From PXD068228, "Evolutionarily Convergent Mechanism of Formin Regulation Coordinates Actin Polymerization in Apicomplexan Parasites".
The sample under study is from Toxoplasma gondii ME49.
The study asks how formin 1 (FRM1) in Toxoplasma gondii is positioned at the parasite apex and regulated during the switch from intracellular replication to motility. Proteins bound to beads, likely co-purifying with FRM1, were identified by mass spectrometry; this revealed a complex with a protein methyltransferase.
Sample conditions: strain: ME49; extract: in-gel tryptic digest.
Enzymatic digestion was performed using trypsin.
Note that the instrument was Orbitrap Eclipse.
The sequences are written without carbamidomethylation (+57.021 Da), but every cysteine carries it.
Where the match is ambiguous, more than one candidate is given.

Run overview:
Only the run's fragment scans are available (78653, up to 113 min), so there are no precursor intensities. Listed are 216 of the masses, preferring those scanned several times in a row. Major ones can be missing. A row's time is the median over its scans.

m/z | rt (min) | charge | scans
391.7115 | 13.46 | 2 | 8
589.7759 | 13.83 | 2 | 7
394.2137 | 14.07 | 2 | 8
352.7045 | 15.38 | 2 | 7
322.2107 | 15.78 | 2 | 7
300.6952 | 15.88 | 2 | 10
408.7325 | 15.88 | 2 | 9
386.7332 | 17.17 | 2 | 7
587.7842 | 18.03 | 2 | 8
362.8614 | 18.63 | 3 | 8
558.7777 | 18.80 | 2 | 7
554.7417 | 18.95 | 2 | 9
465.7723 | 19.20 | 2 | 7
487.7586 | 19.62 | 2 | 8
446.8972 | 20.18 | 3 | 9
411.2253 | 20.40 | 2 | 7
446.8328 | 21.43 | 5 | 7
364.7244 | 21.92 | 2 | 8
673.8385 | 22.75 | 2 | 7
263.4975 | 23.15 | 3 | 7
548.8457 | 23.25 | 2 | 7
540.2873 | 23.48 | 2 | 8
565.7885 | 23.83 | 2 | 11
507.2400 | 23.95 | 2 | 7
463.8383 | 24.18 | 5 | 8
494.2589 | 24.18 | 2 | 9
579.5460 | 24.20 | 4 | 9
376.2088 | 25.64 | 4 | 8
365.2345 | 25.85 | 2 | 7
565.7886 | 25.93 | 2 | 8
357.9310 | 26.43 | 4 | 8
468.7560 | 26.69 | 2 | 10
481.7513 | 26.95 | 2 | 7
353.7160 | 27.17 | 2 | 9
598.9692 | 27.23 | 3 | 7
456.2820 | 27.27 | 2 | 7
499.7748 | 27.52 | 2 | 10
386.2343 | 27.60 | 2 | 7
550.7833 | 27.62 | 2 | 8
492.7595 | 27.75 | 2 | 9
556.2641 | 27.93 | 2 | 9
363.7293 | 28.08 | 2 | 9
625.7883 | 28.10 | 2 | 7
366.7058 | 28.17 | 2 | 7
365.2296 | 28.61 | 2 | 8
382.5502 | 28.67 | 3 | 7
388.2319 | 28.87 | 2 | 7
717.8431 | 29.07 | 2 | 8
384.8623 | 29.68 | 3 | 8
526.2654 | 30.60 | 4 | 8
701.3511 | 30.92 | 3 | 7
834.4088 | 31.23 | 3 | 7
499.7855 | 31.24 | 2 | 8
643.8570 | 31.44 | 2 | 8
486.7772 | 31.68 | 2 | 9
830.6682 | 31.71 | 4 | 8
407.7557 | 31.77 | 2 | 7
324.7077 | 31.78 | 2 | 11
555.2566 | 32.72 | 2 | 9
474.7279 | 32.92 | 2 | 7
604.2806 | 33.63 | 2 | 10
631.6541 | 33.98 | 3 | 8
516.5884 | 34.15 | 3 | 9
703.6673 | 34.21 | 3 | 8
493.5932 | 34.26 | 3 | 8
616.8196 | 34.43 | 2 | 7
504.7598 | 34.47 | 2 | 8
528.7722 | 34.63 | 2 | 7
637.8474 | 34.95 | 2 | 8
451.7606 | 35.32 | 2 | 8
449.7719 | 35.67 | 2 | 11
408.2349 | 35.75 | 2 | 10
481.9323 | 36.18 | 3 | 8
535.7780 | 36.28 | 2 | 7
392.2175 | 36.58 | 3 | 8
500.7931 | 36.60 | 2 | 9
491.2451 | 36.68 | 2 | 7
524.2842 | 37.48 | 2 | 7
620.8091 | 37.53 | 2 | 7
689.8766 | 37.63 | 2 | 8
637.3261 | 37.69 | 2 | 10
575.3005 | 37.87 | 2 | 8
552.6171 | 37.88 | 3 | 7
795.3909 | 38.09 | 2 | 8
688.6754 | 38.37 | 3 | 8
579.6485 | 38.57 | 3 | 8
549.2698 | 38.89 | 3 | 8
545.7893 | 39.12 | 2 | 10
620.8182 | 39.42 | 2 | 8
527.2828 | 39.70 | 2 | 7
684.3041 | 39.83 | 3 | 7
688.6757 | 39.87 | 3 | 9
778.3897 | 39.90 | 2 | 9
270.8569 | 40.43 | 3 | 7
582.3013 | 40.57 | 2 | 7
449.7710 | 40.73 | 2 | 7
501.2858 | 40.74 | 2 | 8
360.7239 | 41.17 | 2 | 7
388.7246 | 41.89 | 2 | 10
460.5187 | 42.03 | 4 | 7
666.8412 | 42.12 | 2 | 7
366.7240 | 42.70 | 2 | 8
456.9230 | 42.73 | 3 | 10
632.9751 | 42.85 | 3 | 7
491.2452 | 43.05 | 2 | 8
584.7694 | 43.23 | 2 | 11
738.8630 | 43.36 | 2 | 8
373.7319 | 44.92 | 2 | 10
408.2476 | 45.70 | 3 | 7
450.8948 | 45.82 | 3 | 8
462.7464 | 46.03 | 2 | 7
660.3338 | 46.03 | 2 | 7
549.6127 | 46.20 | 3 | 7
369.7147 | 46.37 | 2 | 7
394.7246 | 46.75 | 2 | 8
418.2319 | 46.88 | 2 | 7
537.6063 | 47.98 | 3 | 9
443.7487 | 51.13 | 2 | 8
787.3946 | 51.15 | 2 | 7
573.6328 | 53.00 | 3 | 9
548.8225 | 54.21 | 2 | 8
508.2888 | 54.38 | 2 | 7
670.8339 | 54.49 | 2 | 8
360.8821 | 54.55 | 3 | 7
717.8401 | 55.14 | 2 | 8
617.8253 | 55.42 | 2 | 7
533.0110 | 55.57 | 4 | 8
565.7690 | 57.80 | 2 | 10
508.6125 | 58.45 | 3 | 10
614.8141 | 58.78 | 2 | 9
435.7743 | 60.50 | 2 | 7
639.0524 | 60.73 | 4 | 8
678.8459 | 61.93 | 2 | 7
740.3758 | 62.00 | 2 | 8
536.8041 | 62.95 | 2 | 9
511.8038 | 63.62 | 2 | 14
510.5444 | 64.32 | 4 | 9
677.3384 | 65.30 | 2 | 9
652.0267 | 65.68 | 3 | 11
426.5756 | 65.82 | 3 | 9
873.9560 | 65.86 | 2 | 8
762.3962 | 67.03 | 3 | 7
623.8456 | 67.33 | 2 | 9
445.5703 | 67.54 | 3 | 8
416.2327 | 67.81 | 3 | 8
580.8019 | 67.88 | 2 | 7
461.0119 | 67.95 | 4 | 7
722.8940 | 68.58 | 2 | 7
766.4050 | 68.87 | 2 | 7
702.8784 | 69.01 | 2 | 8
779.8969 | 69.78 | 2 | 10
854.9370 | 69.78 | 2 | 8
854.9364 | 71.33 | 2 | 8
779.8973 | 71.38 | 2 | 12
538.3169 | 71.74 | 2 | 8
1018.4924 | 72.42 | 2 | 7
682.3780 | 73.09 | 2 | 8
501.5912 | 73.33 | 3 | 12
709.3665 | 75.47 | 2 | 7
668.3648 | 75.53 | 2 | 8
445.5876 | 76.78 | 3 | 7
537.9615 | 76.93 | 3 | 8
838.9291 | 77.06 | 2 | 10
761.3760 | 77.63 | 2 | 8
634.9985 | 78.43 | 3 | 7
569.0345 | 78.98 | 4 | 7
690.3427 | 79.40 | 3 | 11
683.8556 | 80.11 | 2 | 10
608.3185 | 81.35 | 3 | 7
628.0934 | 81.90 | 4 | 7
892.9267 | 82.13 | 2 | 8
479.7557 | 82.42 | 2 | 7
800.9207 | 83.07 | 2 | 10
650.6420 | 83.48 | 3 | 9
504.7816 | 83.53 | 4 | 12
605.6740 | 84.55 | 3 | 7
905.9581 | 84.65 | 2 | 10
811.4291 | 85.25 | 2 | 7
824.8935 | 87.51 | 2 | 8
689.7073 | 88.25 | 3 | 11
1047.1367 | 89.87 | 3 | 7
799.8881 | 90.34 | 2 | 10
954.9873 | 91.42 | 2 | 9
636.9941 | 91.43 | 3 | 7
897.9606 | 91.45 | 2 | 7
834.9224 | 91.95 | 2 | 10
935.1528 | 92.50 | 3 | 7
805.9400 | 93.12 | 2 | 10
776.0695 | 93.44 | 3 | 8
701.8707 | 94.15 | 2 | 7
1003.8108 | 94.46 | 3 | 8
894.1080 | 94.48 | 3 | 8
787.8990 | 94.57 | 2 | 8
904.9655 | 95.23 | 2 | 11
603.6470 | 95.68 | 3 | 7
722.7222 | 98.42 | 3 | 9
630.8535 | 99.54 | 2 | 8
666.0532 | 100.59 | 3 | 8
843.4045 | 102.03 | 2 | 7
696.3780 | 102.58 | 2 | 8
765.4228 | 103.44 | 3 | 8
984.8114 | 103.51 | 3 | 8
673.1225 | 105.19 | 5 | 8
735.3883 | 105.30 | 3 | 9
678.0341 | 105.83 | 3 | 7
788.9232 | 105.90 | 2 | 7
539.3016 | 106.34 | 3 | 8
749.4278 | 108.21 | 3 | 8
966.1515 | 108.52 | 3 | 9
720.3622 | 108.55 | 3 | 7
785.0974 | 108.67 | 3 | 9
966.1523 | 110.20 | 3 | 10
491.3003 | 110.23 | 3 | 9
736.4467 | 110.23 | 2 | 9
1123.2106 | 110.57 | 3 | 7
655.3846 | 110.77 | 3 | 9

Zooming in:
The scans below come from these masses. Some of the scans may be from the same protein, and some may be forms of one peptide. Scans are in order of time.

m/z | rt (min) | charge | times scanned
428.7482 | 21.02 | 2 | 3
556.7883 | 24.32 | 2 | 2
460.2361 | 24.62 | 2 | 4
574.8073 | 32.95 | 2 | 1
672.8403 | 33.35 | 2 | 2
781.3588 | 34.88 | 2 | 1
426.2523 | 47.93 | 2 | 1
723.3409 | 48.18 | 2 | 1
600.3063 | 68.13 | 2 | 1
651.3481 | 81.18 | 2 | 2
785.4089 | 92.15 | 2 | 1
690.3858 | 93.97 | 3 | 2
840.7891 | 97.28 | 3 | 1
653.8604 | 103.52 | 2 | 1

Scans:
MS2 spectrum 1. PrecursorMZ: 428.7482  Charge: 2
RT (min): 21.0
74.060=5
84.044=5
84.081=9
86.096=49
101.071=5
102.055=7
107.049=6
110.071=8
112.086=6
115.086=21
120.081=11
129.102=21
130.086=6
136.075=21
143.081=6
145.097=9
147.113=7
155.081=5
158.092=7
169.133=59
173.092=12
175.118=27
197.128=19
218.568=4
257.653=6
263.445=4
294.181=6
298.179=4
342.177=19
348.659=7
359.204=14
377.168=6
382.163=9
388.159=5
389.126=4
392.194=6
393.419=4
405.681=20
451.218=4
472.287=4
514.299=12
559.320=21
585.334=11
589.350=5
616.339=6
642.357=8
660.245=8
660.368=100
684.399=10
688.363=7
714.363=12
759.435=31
Peak identities: 175.118 -> y1 | 359.204 -> y3 | 472.287 -> y4 | 559.320 -> y5 | 660.368 -> y6 | 759.435 -> y7 | 197.128 -> b2 | 298.179 -> b3 | 158.092 -> y1-NH3 | 342.177 -> y3-NH3 | 642.357 -> y6-H2O | 169.133 -> a2 | 74.060 -> imm. T | 86.096 -> imm. L/I | 112.086 -> imm. R-NH3
Peptide call: PVTSLPSR, confident

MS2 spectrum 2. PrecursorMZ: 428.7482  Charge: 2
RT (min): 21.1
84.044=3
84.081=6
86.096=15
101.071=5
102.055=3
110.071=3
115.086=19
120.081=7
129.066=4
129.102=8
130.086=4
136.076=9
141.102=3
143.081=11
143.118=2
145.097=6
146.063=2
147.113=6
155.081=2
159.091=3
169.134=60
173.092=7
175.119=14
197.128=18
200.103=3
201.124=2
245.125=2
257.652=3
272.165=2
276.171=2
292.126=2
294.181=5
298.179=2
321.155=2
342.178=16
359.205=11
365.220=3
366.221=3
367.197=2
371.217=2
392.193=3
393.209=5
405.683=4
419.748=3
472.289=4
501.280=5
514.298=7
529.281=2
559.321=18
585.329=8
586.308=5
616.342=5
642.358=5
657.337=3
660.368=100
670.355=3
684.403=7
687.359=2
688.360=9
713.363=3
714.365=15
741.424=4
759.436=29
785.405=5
The same precursor as scan 1 and at about the same time. The peaks in common include scan 1's b2, b3, y1, y3, y4, y5, y6 and y7.
Peak identities: 175.119 -> y1 | 359.205 -> y3 | 472.289 -> y4 | 559.321 -> y5 | 660.368 -> y6 | 759.436 -> y7 | 197.128 -> b2 | 298.179 -> b3 | 245.125 -> y2-NH3 | 342.178 -> y3-NH3 | 642.358 -> y6-H2O | 741.424 -> y7-H2O | 371.217 -> y7-H2O 2+ | 367.197 -> b4-H2O | 169.134 -> a2 | 419.748 -> precursor-H2O 2+ | 201.124 -> int(VT) | 86.096 -> imm. L/I
Peptide call: PVTSLPSR, confident

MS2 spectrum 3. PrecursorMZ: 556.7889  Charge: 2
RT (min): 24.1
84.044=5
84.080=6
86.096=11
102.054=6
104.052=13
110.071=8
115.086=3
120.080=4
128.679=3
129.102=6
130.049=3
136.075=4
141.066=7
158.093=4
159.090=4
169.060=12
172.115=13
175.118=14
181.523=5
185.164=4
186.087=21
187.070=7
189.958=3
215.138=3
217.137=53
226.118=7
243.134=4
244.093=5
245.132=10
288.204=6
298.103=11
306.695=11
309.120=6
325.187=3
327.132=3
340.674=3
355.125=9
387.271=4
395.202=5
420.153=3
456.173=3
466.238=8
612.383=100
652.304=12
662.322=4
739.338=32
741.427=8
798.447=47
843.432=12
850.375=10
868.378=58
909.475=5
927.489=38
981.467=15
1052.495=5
Peak identities: 175.118 -> y1 | 288.204 -> y2 | 387.271 -> y3 | 612.383 -> y5 | 306.695 -> y5 2+ | 741.427 -> y6 | 798.447 -> y7 | 927.489 -> y8 | 186.087 -> b2 | 909.475 -> y8-H2O | 169.060 -> b2-NH3 | 298.103 -> b3-NH3 | 355.125 -> b4-NH3 | 158.093 -> a2 | 187.070 -> int(EG) | 226.118 -> int(PQ) | 244.093 -> int(NE) | 325.187 -> int(PQV) | 84.044 -> imm. E-H2O | 86.096 -> imm. L/I | 102.054 -> imm. E
Peptide call: ANEGEPQVLR, confident

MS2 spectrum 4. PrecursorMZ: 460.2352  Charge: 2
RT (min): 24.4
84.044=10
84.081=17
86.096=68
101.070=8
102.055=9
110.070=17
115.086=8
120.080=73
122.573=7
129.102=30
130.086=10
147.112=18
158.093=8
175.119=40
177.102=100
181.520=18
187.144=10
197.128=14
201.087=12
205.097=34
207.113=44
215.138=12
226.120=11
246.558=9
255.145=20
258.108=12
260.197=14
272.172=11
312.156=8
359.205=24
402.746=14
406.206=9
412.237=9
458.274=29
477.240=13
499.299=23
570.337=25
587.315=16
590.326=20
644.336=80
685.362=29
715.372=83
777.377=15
Peak identities: 175.119 -> y1 | 272.172 -> y2 | 359.205 -> y3 | 458.274 -> y4 | 587.315 -> y5 | 644.336 -> y6 | 715.372 -> y7 | 205.097 -> b2 | 158.093 -> y1-NH3 | 255.145 -> y2-NH3 | 177.102 -> a2 | 258.108 -> int(AGE) | 84.044 -> imm. E-H2O | 102.055 -> imm. E | 120.080 -> imm. F
Peptide call: GFAGEVSPR, confident

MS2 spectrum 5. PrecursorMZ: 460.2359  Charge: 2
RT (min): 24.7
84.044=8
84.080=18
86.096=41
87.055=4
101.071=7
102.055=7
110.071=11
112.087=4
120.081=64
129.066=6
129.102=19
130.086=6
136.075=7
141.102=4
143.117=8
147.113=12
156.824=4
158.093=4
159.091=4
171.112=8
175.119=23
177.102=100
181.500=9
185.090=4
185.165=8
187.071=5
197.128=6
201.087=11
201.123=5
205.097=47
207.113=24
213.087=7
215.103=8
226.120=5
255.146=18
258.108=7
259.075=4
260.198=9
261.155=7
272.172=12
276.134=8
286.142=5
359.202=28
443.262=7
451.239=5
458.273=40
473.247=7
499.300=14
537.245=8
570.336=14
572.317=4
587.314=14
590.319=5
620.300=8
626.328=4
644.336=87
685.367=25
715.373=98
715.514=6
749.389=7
Same precursor as scan 4 and at about the same time. Shared peaks include scan 4's b2, y1, y2, y3, y4, y5, y6 and y7.
Peak identities: 175.119 -> y1 | 272.172 -> y2 | 359.202 -> y3 | 458.273 -> y4 | 587.314 -> y5 | 644.336 -> y6 | 715.373 -> y7 | 205.097 -> b2 | 276.134 -> b3 | 158.093 -> y1-NH3 | 255.146 -> y2-NH3 | 626.328 -> y6-H2O | 177.102 -> a2 | 101.071 -> int(AG-CO) | 129.066 -> int(AG) | 185.090 -> int(SP) | 187.071 -> int(GE) | 258.108 -> int(AGE) | 286.142 -> int(GEV) | 84.044 -> imm. E-H2O | 102.055 -> imm. E | 112.087 -> imm. R-NH3 | 120.081 -> imm. F
Peptide call: GFAGEVSPR, confident

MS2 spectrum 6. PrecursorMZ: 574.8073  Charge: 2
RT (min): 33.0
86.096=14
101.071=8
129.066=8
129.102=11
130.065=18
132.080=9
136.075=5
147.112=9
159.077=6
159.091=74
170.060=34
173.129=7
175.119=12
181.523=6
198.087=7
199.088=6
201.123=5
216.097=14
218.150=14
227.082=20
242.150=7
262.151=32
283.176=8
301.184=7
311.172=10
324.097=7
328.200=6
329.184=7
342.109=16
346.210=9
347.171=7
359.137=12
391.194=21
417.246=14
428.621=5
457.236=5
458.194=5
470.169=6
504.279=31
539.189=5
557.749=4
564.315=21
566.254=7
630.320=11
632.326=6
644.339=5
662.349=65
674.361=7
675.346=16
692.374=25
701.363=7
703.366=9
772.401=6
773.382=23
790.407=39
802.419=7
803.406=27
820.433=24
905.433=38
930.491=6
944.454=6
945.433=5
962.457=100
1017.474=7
Peak identities: 147.112 -> y1 | 218.150 -> y2 | 346.210 -> y3 | 417.246 -> y4 | 564.315 -> y5 | 692.374 -> y6 | 820.433 -> y7 | 129.066 -> b2 | 216.097 -> b3 | 329.184 -> b4 | 457.236 -> b5 | 803.406 -> b8 | 129.102 -> y1-H2O | 201.123 -> y2-NH3 | 328.200 -> y3-H2O | 675.346 -> y6-NH3 | 198.087 -> b3-H2O | 311.172 -> b4-H2O | 101.071 -> a2 | 347.171 -> int(QFA) | 86.096 -> imm. L/I
Peptide call: AGSLQQFAQAK, confident

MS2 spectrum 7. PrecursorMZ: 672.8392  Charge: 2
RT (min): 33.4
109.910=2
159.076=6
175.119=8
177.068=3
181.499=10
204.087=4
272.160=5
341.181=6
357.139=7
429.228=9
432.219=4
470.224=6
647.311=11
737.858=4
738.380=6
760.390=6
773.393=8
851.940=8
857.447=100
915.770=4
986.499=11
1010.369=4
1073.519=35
Peak identities: 175.119 -> y1 | 432.219 -> y3 | 647.311 -> y5 | 760.390 -> y6 | 857.447 -> y7 | 429.228 -> y7 2+ | 1073.519 -> y9 | 159.076 -> b2 | 272.160 -> b3 | 341.181 -> b4-H2O | 470.224 -> b5-H2O
Peptide call: TGLSEPLSQQER, confident

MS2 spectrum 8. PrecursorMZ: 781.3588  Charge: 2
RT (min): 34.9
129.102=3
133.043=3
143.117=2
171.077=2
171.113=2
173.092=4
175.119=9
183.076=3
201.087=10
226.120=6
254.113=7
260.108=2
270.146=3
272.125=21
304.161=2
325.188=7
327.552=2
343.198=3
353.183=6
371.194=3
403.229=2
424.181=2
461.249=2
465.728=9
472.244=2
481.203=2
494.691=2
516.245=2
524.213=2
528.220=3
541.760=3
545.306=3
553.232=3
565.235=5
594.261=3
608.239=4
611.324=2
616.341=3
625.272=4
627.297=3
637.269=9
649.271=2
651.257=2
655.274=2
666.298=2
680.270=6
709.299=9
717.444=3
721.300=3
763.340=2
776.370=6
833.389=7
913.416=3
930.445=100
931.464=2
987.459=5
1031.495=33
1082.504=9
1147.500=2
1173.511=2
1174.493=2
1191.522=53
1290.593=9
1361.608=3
Peak identities: 175.119 -> y1 | 304.161 -> y2 | 403.229 -> y3 | 545.306 -> y5 | 616.341 -> y6 | 776.370 -> y7 | 833.389 -> y8 | 930.445 -> y9 | 465.728 -> y9 2+ | 1031.495 -> y10 | 516.245 -> y10 2+ | 1191.522 -> y11 | 1290.593 -> y12 | 201.087 -> b2 | 272.125 -> b3 | 371.194 -> b4 | 913.416 -> y9-NH3 | 1173.511 -> y11-H2O | 1174.493 -> y11-NH3 | 183.076 -> b2-H2O | 254.113 -> b3-H2O | 353.183 -> b4-H2O | 173.092 -> a2 | 343.198 -> a4 | 143.117 -> int(AV-CO) | 171.113 -> int(AV) | 260.108 -> int(VC) | 528.220 -> int(PGCAAA) | 133.043 -> imm. C(cam)
Peptide call: EAAVCTPGCAAAVER, confident

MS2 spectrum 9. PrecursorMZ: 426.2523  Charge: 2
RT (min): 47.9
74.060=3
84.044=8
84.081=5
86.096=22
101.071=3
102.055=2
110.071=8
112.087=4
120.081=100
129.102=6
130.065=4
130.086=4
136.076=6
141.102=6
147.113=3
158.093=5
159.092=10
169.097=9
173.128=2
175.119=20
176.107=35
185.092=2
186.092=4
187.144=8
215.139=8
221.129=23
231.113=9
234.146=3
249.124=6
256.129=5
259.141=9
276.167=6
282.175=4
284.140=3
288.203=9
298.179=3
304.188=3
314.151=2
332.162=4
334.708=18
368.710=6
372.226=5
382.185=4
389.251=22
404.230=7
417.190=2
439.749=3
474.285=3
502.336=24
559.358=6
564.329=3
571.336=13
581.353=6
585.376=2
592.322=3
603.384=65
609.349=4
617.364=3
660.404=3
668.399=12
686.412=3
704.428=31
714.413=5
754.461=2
Peak identities: 175.119 -> y1 | 276.167 -> y2 | 389.251 -> y3 | 502.336 -> y4 | 603.384 -> y5 | 704.428 -> y6 | 249.124 -> b2 | 158.093 -> y1-NH3 | 259.141 -> y2-NH3 | 372.226 -> y3-NH3 | 585.376 -> y5-H2O | 231.113 -> b2-H2O | 332.162 -> b3-H2O | 221.129 -> a2 | 187.144 -> int(TL-CO) | 215.139 -> int(TL) | 74.060 -> imm. T | 86.096 -> imm. L/I | 112.087 -> imm. R-NH3 | 120.081 -> imm. F
Peptide call: FTTLLTR, confident

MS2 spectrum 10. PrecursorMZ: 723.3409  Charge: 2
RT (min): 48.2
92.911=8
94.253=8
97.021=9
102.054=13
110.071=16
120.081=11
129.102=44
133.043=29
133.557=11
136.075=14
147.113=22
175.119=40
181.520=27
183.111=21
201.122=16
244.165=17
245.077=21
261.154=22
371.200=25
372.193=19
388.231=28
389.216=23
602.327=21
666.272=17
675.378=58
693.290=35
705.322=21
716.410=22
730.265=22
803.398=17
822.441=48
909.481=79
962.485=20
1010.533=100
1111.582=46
Peak identities: 175.119 -> y1 | 388.231 -> y4 | 675.378 -> y7 | 822.441 -> y8 | 909.481 -> y9 | 1010.533 -> y10 | 1111.582 -> y11 | 371.200 -> y4-NH3 | 183.111 -> int(SL-H2O) | 201.122 -> int(SL) | 120.081 -> imm. F | 133.043 -> imm. C(cam)
Peptide call: SSCTTSFSSLGGVR, confident

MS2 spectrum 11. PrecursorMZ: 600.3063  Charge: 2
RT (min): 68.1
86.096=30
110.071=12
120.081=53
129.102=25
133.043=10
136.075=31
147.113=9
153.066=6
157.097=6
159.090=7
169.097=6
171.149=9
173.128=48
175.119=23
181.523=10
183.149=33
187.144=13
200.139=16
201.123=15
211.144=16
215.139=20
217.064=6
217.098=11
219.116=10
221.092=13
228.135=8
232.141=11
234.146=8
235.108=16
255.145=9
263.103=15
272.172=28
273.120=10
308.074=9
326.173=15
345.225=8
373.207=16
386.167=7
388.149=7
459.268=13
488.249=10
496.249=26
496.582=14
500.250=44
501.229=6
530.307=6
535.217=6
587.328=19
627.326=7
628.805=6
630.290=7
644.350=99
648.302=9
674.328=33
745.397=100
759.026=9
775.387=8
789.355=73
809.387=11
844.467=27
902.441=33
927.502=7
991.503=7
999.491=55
Peak identities: 175.119 -> y1 | 272.172 -> y2 | 488.249 -> y4 | 674.328 -> y5 | 789.355 -> y6 | 902.441 -> y7 | 999.491 -> y8 | 500.250 -> y8 2+ | 201.123 -> b2 | 255.145 -> y2-NH3 | 173.128 -> a2 | 326.173 -> int(PLD) | 86.096 -> imm. L/I | 159.090 -> imm. W
Peptide call: SIPLDWSEPR, confident

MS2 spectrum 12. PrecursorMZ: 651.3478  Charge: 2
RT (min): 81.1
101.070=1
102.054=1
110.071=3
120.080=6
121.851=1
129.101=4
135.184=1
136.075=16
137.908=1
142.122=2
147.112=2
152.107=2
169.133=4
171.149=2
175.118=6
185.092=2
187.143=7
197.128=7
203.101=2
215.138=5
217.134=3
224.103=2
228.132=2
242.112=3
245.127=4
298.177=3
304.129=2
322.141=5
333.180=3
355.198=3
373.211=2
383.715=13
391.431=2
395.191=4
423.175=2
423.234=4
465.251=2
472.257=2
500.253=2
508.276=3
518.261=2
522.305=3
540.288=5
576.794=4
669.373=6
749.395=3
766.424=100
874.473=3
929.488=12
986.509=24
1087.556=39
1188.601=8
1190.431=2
Peak identities: 175.118 -> y1 | 423.234 -> y3 | 522.305 -> y4 | 669.373 -> y5 | 766.424 -> y6 | 383.715 -> y6 2+ | 929.488 -> y7 | 465.251 -> y7 2+ | 986.509 -> y8 | 1087.556 -> y9 | 1188.601 -> y10 | 215.138 -> b2 | 373.211 -> b4 | 749.395 -> y6-NH3 | 197.128 -> b2-H2O | 298.177 -> b3-H2O | 355.198 -> b4-H2O | 518.261 -> b5-H2O | 187.143 -> a2 | 185.092 -> int(TT-H2O) | 203.101 -> int(TT) | 217.134 -> int(PF-CO) | 245.127 -> int(PF) | 304.129 -> int(TGY-H2O) | 322.141 -> int(TGY) | 120.080 -> imm. F | 136.075 -> imm. Y
Peptide call: LTTGYPFVTFR, confident

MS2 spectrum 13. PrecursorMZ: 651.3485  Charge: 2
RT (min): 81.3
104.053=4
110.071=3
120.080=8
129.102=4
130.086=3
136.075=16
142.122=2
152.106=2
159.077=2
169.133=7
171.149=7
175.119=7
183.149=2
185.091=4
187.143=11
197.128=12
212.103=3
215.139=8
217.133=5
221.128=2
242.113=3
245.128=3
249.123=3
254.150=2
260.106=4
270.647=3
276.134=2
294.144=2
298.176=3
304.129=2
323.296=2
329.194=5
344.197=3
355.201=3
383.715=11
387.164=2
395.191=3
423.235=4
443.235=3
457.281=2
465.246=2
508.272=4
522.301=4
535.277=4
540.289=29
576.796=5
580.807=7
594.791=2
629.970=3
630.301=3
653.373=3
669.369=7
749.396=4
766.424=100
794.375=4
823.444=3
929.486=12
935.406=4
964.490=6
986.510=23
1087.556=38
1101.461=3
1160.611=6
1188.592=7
The same precursor as scan 12 and at about the same time. Shared peaks include that scan's y5, y6, y6 2+, y7, y7 2+, y8, y9 and y10.
Peak identities: 175.119 -> y1 | 423.235 -> y3 | 522.301 -> y4 | 669.369 -> y5 | 766.424 -> y6 | 383.715 -> y6 2+ | 929.486 -> y7 | 465.246 -> y7 2+ | 986.510 -> y8 | 1087.556 -> y9 | 1188.592 -> y10 | 215.139 -> b2 | 749.396 -> y6-NH3 | 535.277 -> y9-H2O 2+ | 197.128 -> b2-H2O | 298.176 -> b3-H2O | 355.201 -> b4-H2O | 187.143 -> a2 | 159.077 -> int(TG) | 217.133 -> int(PF-CO) | 221.128 -> int(TF-CO) | 245.128 -> int(PF) | 249.123 -> int(TF) | 344.197 -> int(PFV) | 120.080 -> imm. F | 136.075 -> imm. Y
Peptide call: LTTGYPFVTFR, confident

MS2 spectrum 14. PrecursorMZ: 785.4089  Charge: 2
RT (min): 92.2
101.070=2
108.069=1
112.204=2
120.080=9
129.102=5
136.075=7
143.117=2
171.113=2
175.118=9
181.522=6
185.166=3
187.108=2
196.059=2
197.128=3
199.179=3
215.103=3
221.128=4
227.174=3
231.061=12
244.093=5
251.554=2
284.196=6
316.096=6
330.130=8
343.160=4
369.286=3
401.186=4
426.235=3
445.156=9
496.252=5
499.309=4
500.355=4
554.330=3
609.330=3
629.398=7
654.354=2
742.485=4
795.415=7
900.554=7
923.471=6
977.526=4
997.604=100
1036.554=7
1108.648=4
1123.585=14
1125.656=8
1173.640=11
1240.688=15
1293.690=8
Peak identities: 175.118 -> y1 | 500.355 -> y4 | 629.398 -> y5 | 742.485 -> y6 | 900.554 -> y8 | 997.604 -> y9 | 499.309 -> y9 2+ | 1125.656 -> y10 | 1240.688 -> y11 | 231.061 -> b2 | 330.130 -> b3 | 445.156 -> b4 | 1108.648 -> y10-NH3 | 554.330 -> y10-H2O 2+ | 187.108 -> int(DV-CO) | 199.179 -> int(LL-CO) | 215.103 -> int(DV) | 227.174 -> int(LL) | 244.093 -> int(DQ) | 343.160 -> int(VDQ) | 101.070 -> imm. Q
Peptide call: DDVDQPSALELLVR, confident

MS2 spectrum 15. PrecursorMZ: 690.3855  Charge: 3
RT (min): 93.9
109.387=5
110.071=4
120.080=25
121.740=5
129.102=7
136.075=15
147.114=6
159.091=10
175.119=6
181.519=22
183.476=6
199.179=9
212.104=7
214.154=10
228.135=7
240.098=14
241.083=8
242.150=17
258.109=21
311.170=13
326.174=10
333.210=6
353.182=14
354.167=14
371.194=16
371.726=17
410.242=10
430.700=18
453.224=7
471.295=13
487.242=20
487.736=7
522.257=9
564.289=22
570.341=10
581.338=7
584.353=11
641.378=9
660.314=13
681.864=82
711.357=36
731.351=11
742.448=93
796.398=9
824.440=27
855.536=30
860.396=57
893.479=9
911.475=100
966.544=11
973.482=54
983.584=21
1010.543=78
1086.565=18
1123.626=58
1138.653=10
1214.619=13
Peak identities: 147.114 -> y1 | 333.210 -> y3 | 742.448 -> y8 | 371.726 -> y8 2+ | 855.536 -> y9 | 983.584 -> y10 | 641.378 -> y18 3+ | 660.314 -> b5 | 731.351 -> b6 | 860.396 -> b7 | 430.700 -> b7 2+ | 973.482 -> b8 | 487.242 -> b8 2+ | 1086.565 -> b9 | 1214.619 -> b10 | 129.102 -> y1-H2O | 796.398 -> b7-CH4SO | 242.150 -> int(AAV) | 311.170 -> int(PAAA) | 410.242 -> int(QLPA)
Peptide call: M(ox)RENLAELLQLPAAAVSVK, confident

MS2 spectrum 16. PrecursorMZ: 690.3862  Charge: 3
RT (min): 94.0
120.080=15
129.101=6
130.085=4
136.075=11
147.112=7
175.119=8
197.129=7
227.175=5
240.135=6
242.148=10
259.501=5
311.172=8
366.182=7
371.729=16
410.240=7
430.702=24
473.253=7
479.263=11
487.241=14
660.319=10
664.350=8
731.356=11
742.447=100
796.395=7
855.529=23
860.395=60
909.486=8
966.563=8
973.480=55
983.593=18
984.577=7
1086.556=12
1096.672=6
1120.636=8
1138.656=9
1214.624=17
Same precursor as scan 15 and at about the same time. The peaks in common include scan 15's b8 2+, b9, b10, y1, y8, y8 2+, y9 and y10.
Peak identities: 147.112 -> y1 | 742.447 -> y8 | 371.729 -> y8 2+ | 855.529 -> y9 | 983.593 -> y10 | 1096.672 -> y11 | 660.319 -> b5 | 731.356 -> b6 | 366.182 -> b6 2+ | 860.395 -> b7 | 430.702 -> b7 2+ | 973.480 -> b8 | 487.241 -> b8 2+ | 1086.556 -> b9 | 1214.624 -> b10 | 664.350 -> b11 2+ | 129.101 -> y1-H2O | 130.085 -> y1-NH3 | 966.563 -> y10-NH3 | 796.395 -> b7-CH4SO | 909.486 -> b8-CH4SO | 227.175 -> int(LL) | 240.135 -> int(PAA) | 311.172 -> int(PAAA) | 410.240 -> int(QLPA)
Peptide call: M(ox)RENLAELLQLPAAAVSVK, probable

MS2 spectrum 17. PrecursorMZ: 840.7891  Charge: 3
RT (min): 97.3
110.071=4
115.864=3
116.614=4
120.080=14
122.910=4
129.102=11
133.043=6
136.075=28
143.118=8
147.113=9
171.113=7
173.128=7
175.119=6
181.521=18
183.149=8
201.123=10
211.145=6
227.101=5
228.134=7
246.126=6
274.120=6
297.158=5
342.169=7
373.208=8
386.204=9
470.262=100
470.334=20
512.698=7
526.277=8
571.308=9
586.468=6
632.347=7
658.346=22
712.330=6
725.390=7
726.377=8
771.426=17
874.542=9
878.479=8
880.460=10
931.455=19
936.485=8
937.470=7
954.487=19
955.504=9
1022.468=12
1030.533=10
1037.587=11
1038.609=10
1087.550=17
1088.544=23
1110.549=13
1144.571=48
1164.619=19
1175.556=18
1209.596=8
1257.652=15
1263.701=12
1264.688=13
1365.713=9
Peak identities: 147.113 -> y1 | 373.208 -> y3 | 470.262 -> y4 | 571.308 -> y5 | 658.346 -> y6 | 771.426 -> y7 | 931.455 -> y8 | 1030.533 -> y9 | 1087.550 -> y10 | 1144.571 -> y11 | 1257.652 -> y12 | 201.123 -> b2 | 386.204 -> b4 | 725.390 -> b7 | 954.487 -> b10 | 1164.619 -> b12 | 1263.701 -> b13 | 129.102 -> y1-H2O | 936.485 -> b10-H2O | 937.470 -> b10-NH3 | 173.128 -> a2 | 143.118 -> int(IG-CO) | 171.113 -> int(IG) | 183.149 -> int(PL-CO) | 211.145 -> int(PL) | 227.101 -> int(PE) | 228.134 -> int(IGG) | 246.126 -> int(CI-CO) | 274.120 -> int(CI) | 133.043 -> imm. C(cam) | 1088.544 -> y10 isotope
Peptide call: VTANPLEATGPLVIGGVCISTPPEK, probable

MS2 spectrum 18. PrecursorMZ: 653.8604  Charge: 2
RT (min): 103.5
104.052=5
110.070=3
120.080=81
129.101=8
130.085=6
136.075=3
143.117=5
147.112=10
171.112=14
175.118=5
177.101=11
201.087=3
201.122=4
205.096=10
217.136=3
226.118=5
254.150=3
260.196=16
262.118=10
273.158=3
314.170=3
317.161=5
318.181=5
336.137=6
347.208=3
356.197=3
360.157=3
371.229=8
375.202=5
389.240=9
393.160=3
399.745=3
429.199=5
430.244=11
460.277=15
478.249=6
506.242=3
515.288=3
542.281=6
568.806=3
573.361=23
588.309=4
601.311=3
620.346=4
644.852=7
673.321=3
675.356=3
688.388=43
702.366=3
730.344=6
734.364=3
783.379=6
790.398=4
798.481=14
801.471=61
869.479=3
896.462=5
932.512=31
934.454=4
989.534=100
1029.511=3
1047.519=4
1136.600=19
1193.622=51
Peak identities: 147.112 -> y1 | 260.196 -> y2 | 389.240 -> y3 | 460.277 -> y4 | 573.361 -> y5 | 688.388 -> y6 | 801.471 -> y7 | 932.512 -> y8 | 989.534 -> y9 | 1136.600 -> y10 | 568.806 -> y10 2+ | 1193.622 -> y11 | 171.112 -> b2 | 318.181 -> b3 | 375.202 -> b4 | 506.242 -> b5 | 1047.519 -> b10 | 129.101 -> y1-H2O | 130.085 -> y1-NH3 | 371.229 -> y3-H2O | 588.309 -> y11-H2O 2+ | 601.311 -> b6-H2O | 1029.511 -> b10-H2O | 143.117 -> a2 | 347.208 -> a4 | 478.249 -> a5 | 644.852 -> precursor-H2O 2+ | 177.101 -> int(GF-CO) | 201.087 -> int(AE) | 205.096 -> int(GF) | 262.118 -> int(GFG) | 314.170 -> int(LAE) | 336.137 -> int(FGM) | 360.157 -> int(MLD) | 393.160 -> int(GFGM) | 429.199 -> int(DLAE) | 104.052 -> imm. M | 120.080 -> imm. F
Peptide call: LGFGMLDLAELK, confident

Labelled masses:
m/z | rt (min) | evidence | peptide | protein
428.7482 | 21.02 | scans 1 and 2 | PVTSLPSR | Transmembrane protein (S8EY50)
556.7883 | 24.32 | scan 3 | ANEGEPQVLR | Transmembrane protein (S8EY50)
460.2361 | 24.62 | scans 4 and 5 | GFAGEVSPR | Transmembrane protein (S8EY50)
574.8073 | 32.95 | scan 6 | AGSLQQFAQAK | Phosphatidylinositol 3-and 4-kinase (S8F7T2)
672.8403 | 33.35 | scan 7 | TGLSEPLSQQER | Transmembrane protein (S8EY50)
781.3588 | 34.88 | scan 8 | EAAVCTPGCAAAVER | Phosphatidylinositol 3-and 4-kinase (S8F7T2)
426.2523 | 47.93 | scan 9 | FTTLLTR | 2-C-methyl-D-erythritol 2,4-cyclodiphosphate synthase (S8F0G8)
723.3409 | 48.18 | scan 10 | SSCTTSFSSLGGVR | Phosphatidylinositol 3-and 4-kinase (S8F7T2)
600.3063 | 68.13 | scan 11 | SIPLDWSEPR | Phosphatidylinositol 3-and 4-kinase (S8F7T2)
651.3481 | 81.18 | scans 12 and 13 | LTTGYPFVTFR | Transmembrane protein (S8EY50)
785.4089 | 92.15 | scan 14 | DDVDQPSALELLVR | Phosphatidylinositol 3-and 4-kinase (S8F7T2)
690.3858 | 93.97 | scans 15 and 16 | M(ox)RENLAELLQLPAAAVSVK | 2-C-methyl-D-erythritol 2,4-cyclodiphosphate synthase (S8F0G8)
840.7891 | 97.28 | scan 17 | VTANPLEATGPLVIGGVCISTPPEK | 2-C-methyl-D-erythritol 2,4-cyclodiphosphate synthase (S8F0G8)
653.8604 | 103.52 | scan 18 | LGFGMLDLAELK | Phosphatidylinositol 3-and 4-kinase (S8F7T2)

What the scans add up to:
- Scans 1, 2, 3, 4, 5, 7, 12 and 13: 5 peptides of Transmembrane protein (TGME49_269260, S8EY50). These scans cover residues 2-9, 193-201, 260-269, 398-408 and 515-526 of its 648 residues.
- Scans 6, 8, 10, 11, 14 and 18: 6 peptides of Phosphatidylinositol 3-and 4-kinase (TGME49_276170, S8F7T2). These scans cover residues 290-300, 521-534, 555-566, 753-766, 850-864 and 1133-1142 of its 1228 residues.
- Scans 9, 15, 16 and 17: 3 peptides of 2-C-methyl-D-erythritol 2,4-cyclodiphosphate synthase (TGME49_255690, S8F0G8). These scans cover residues 238-262, 285-291 and 457-475 of its 529 residues.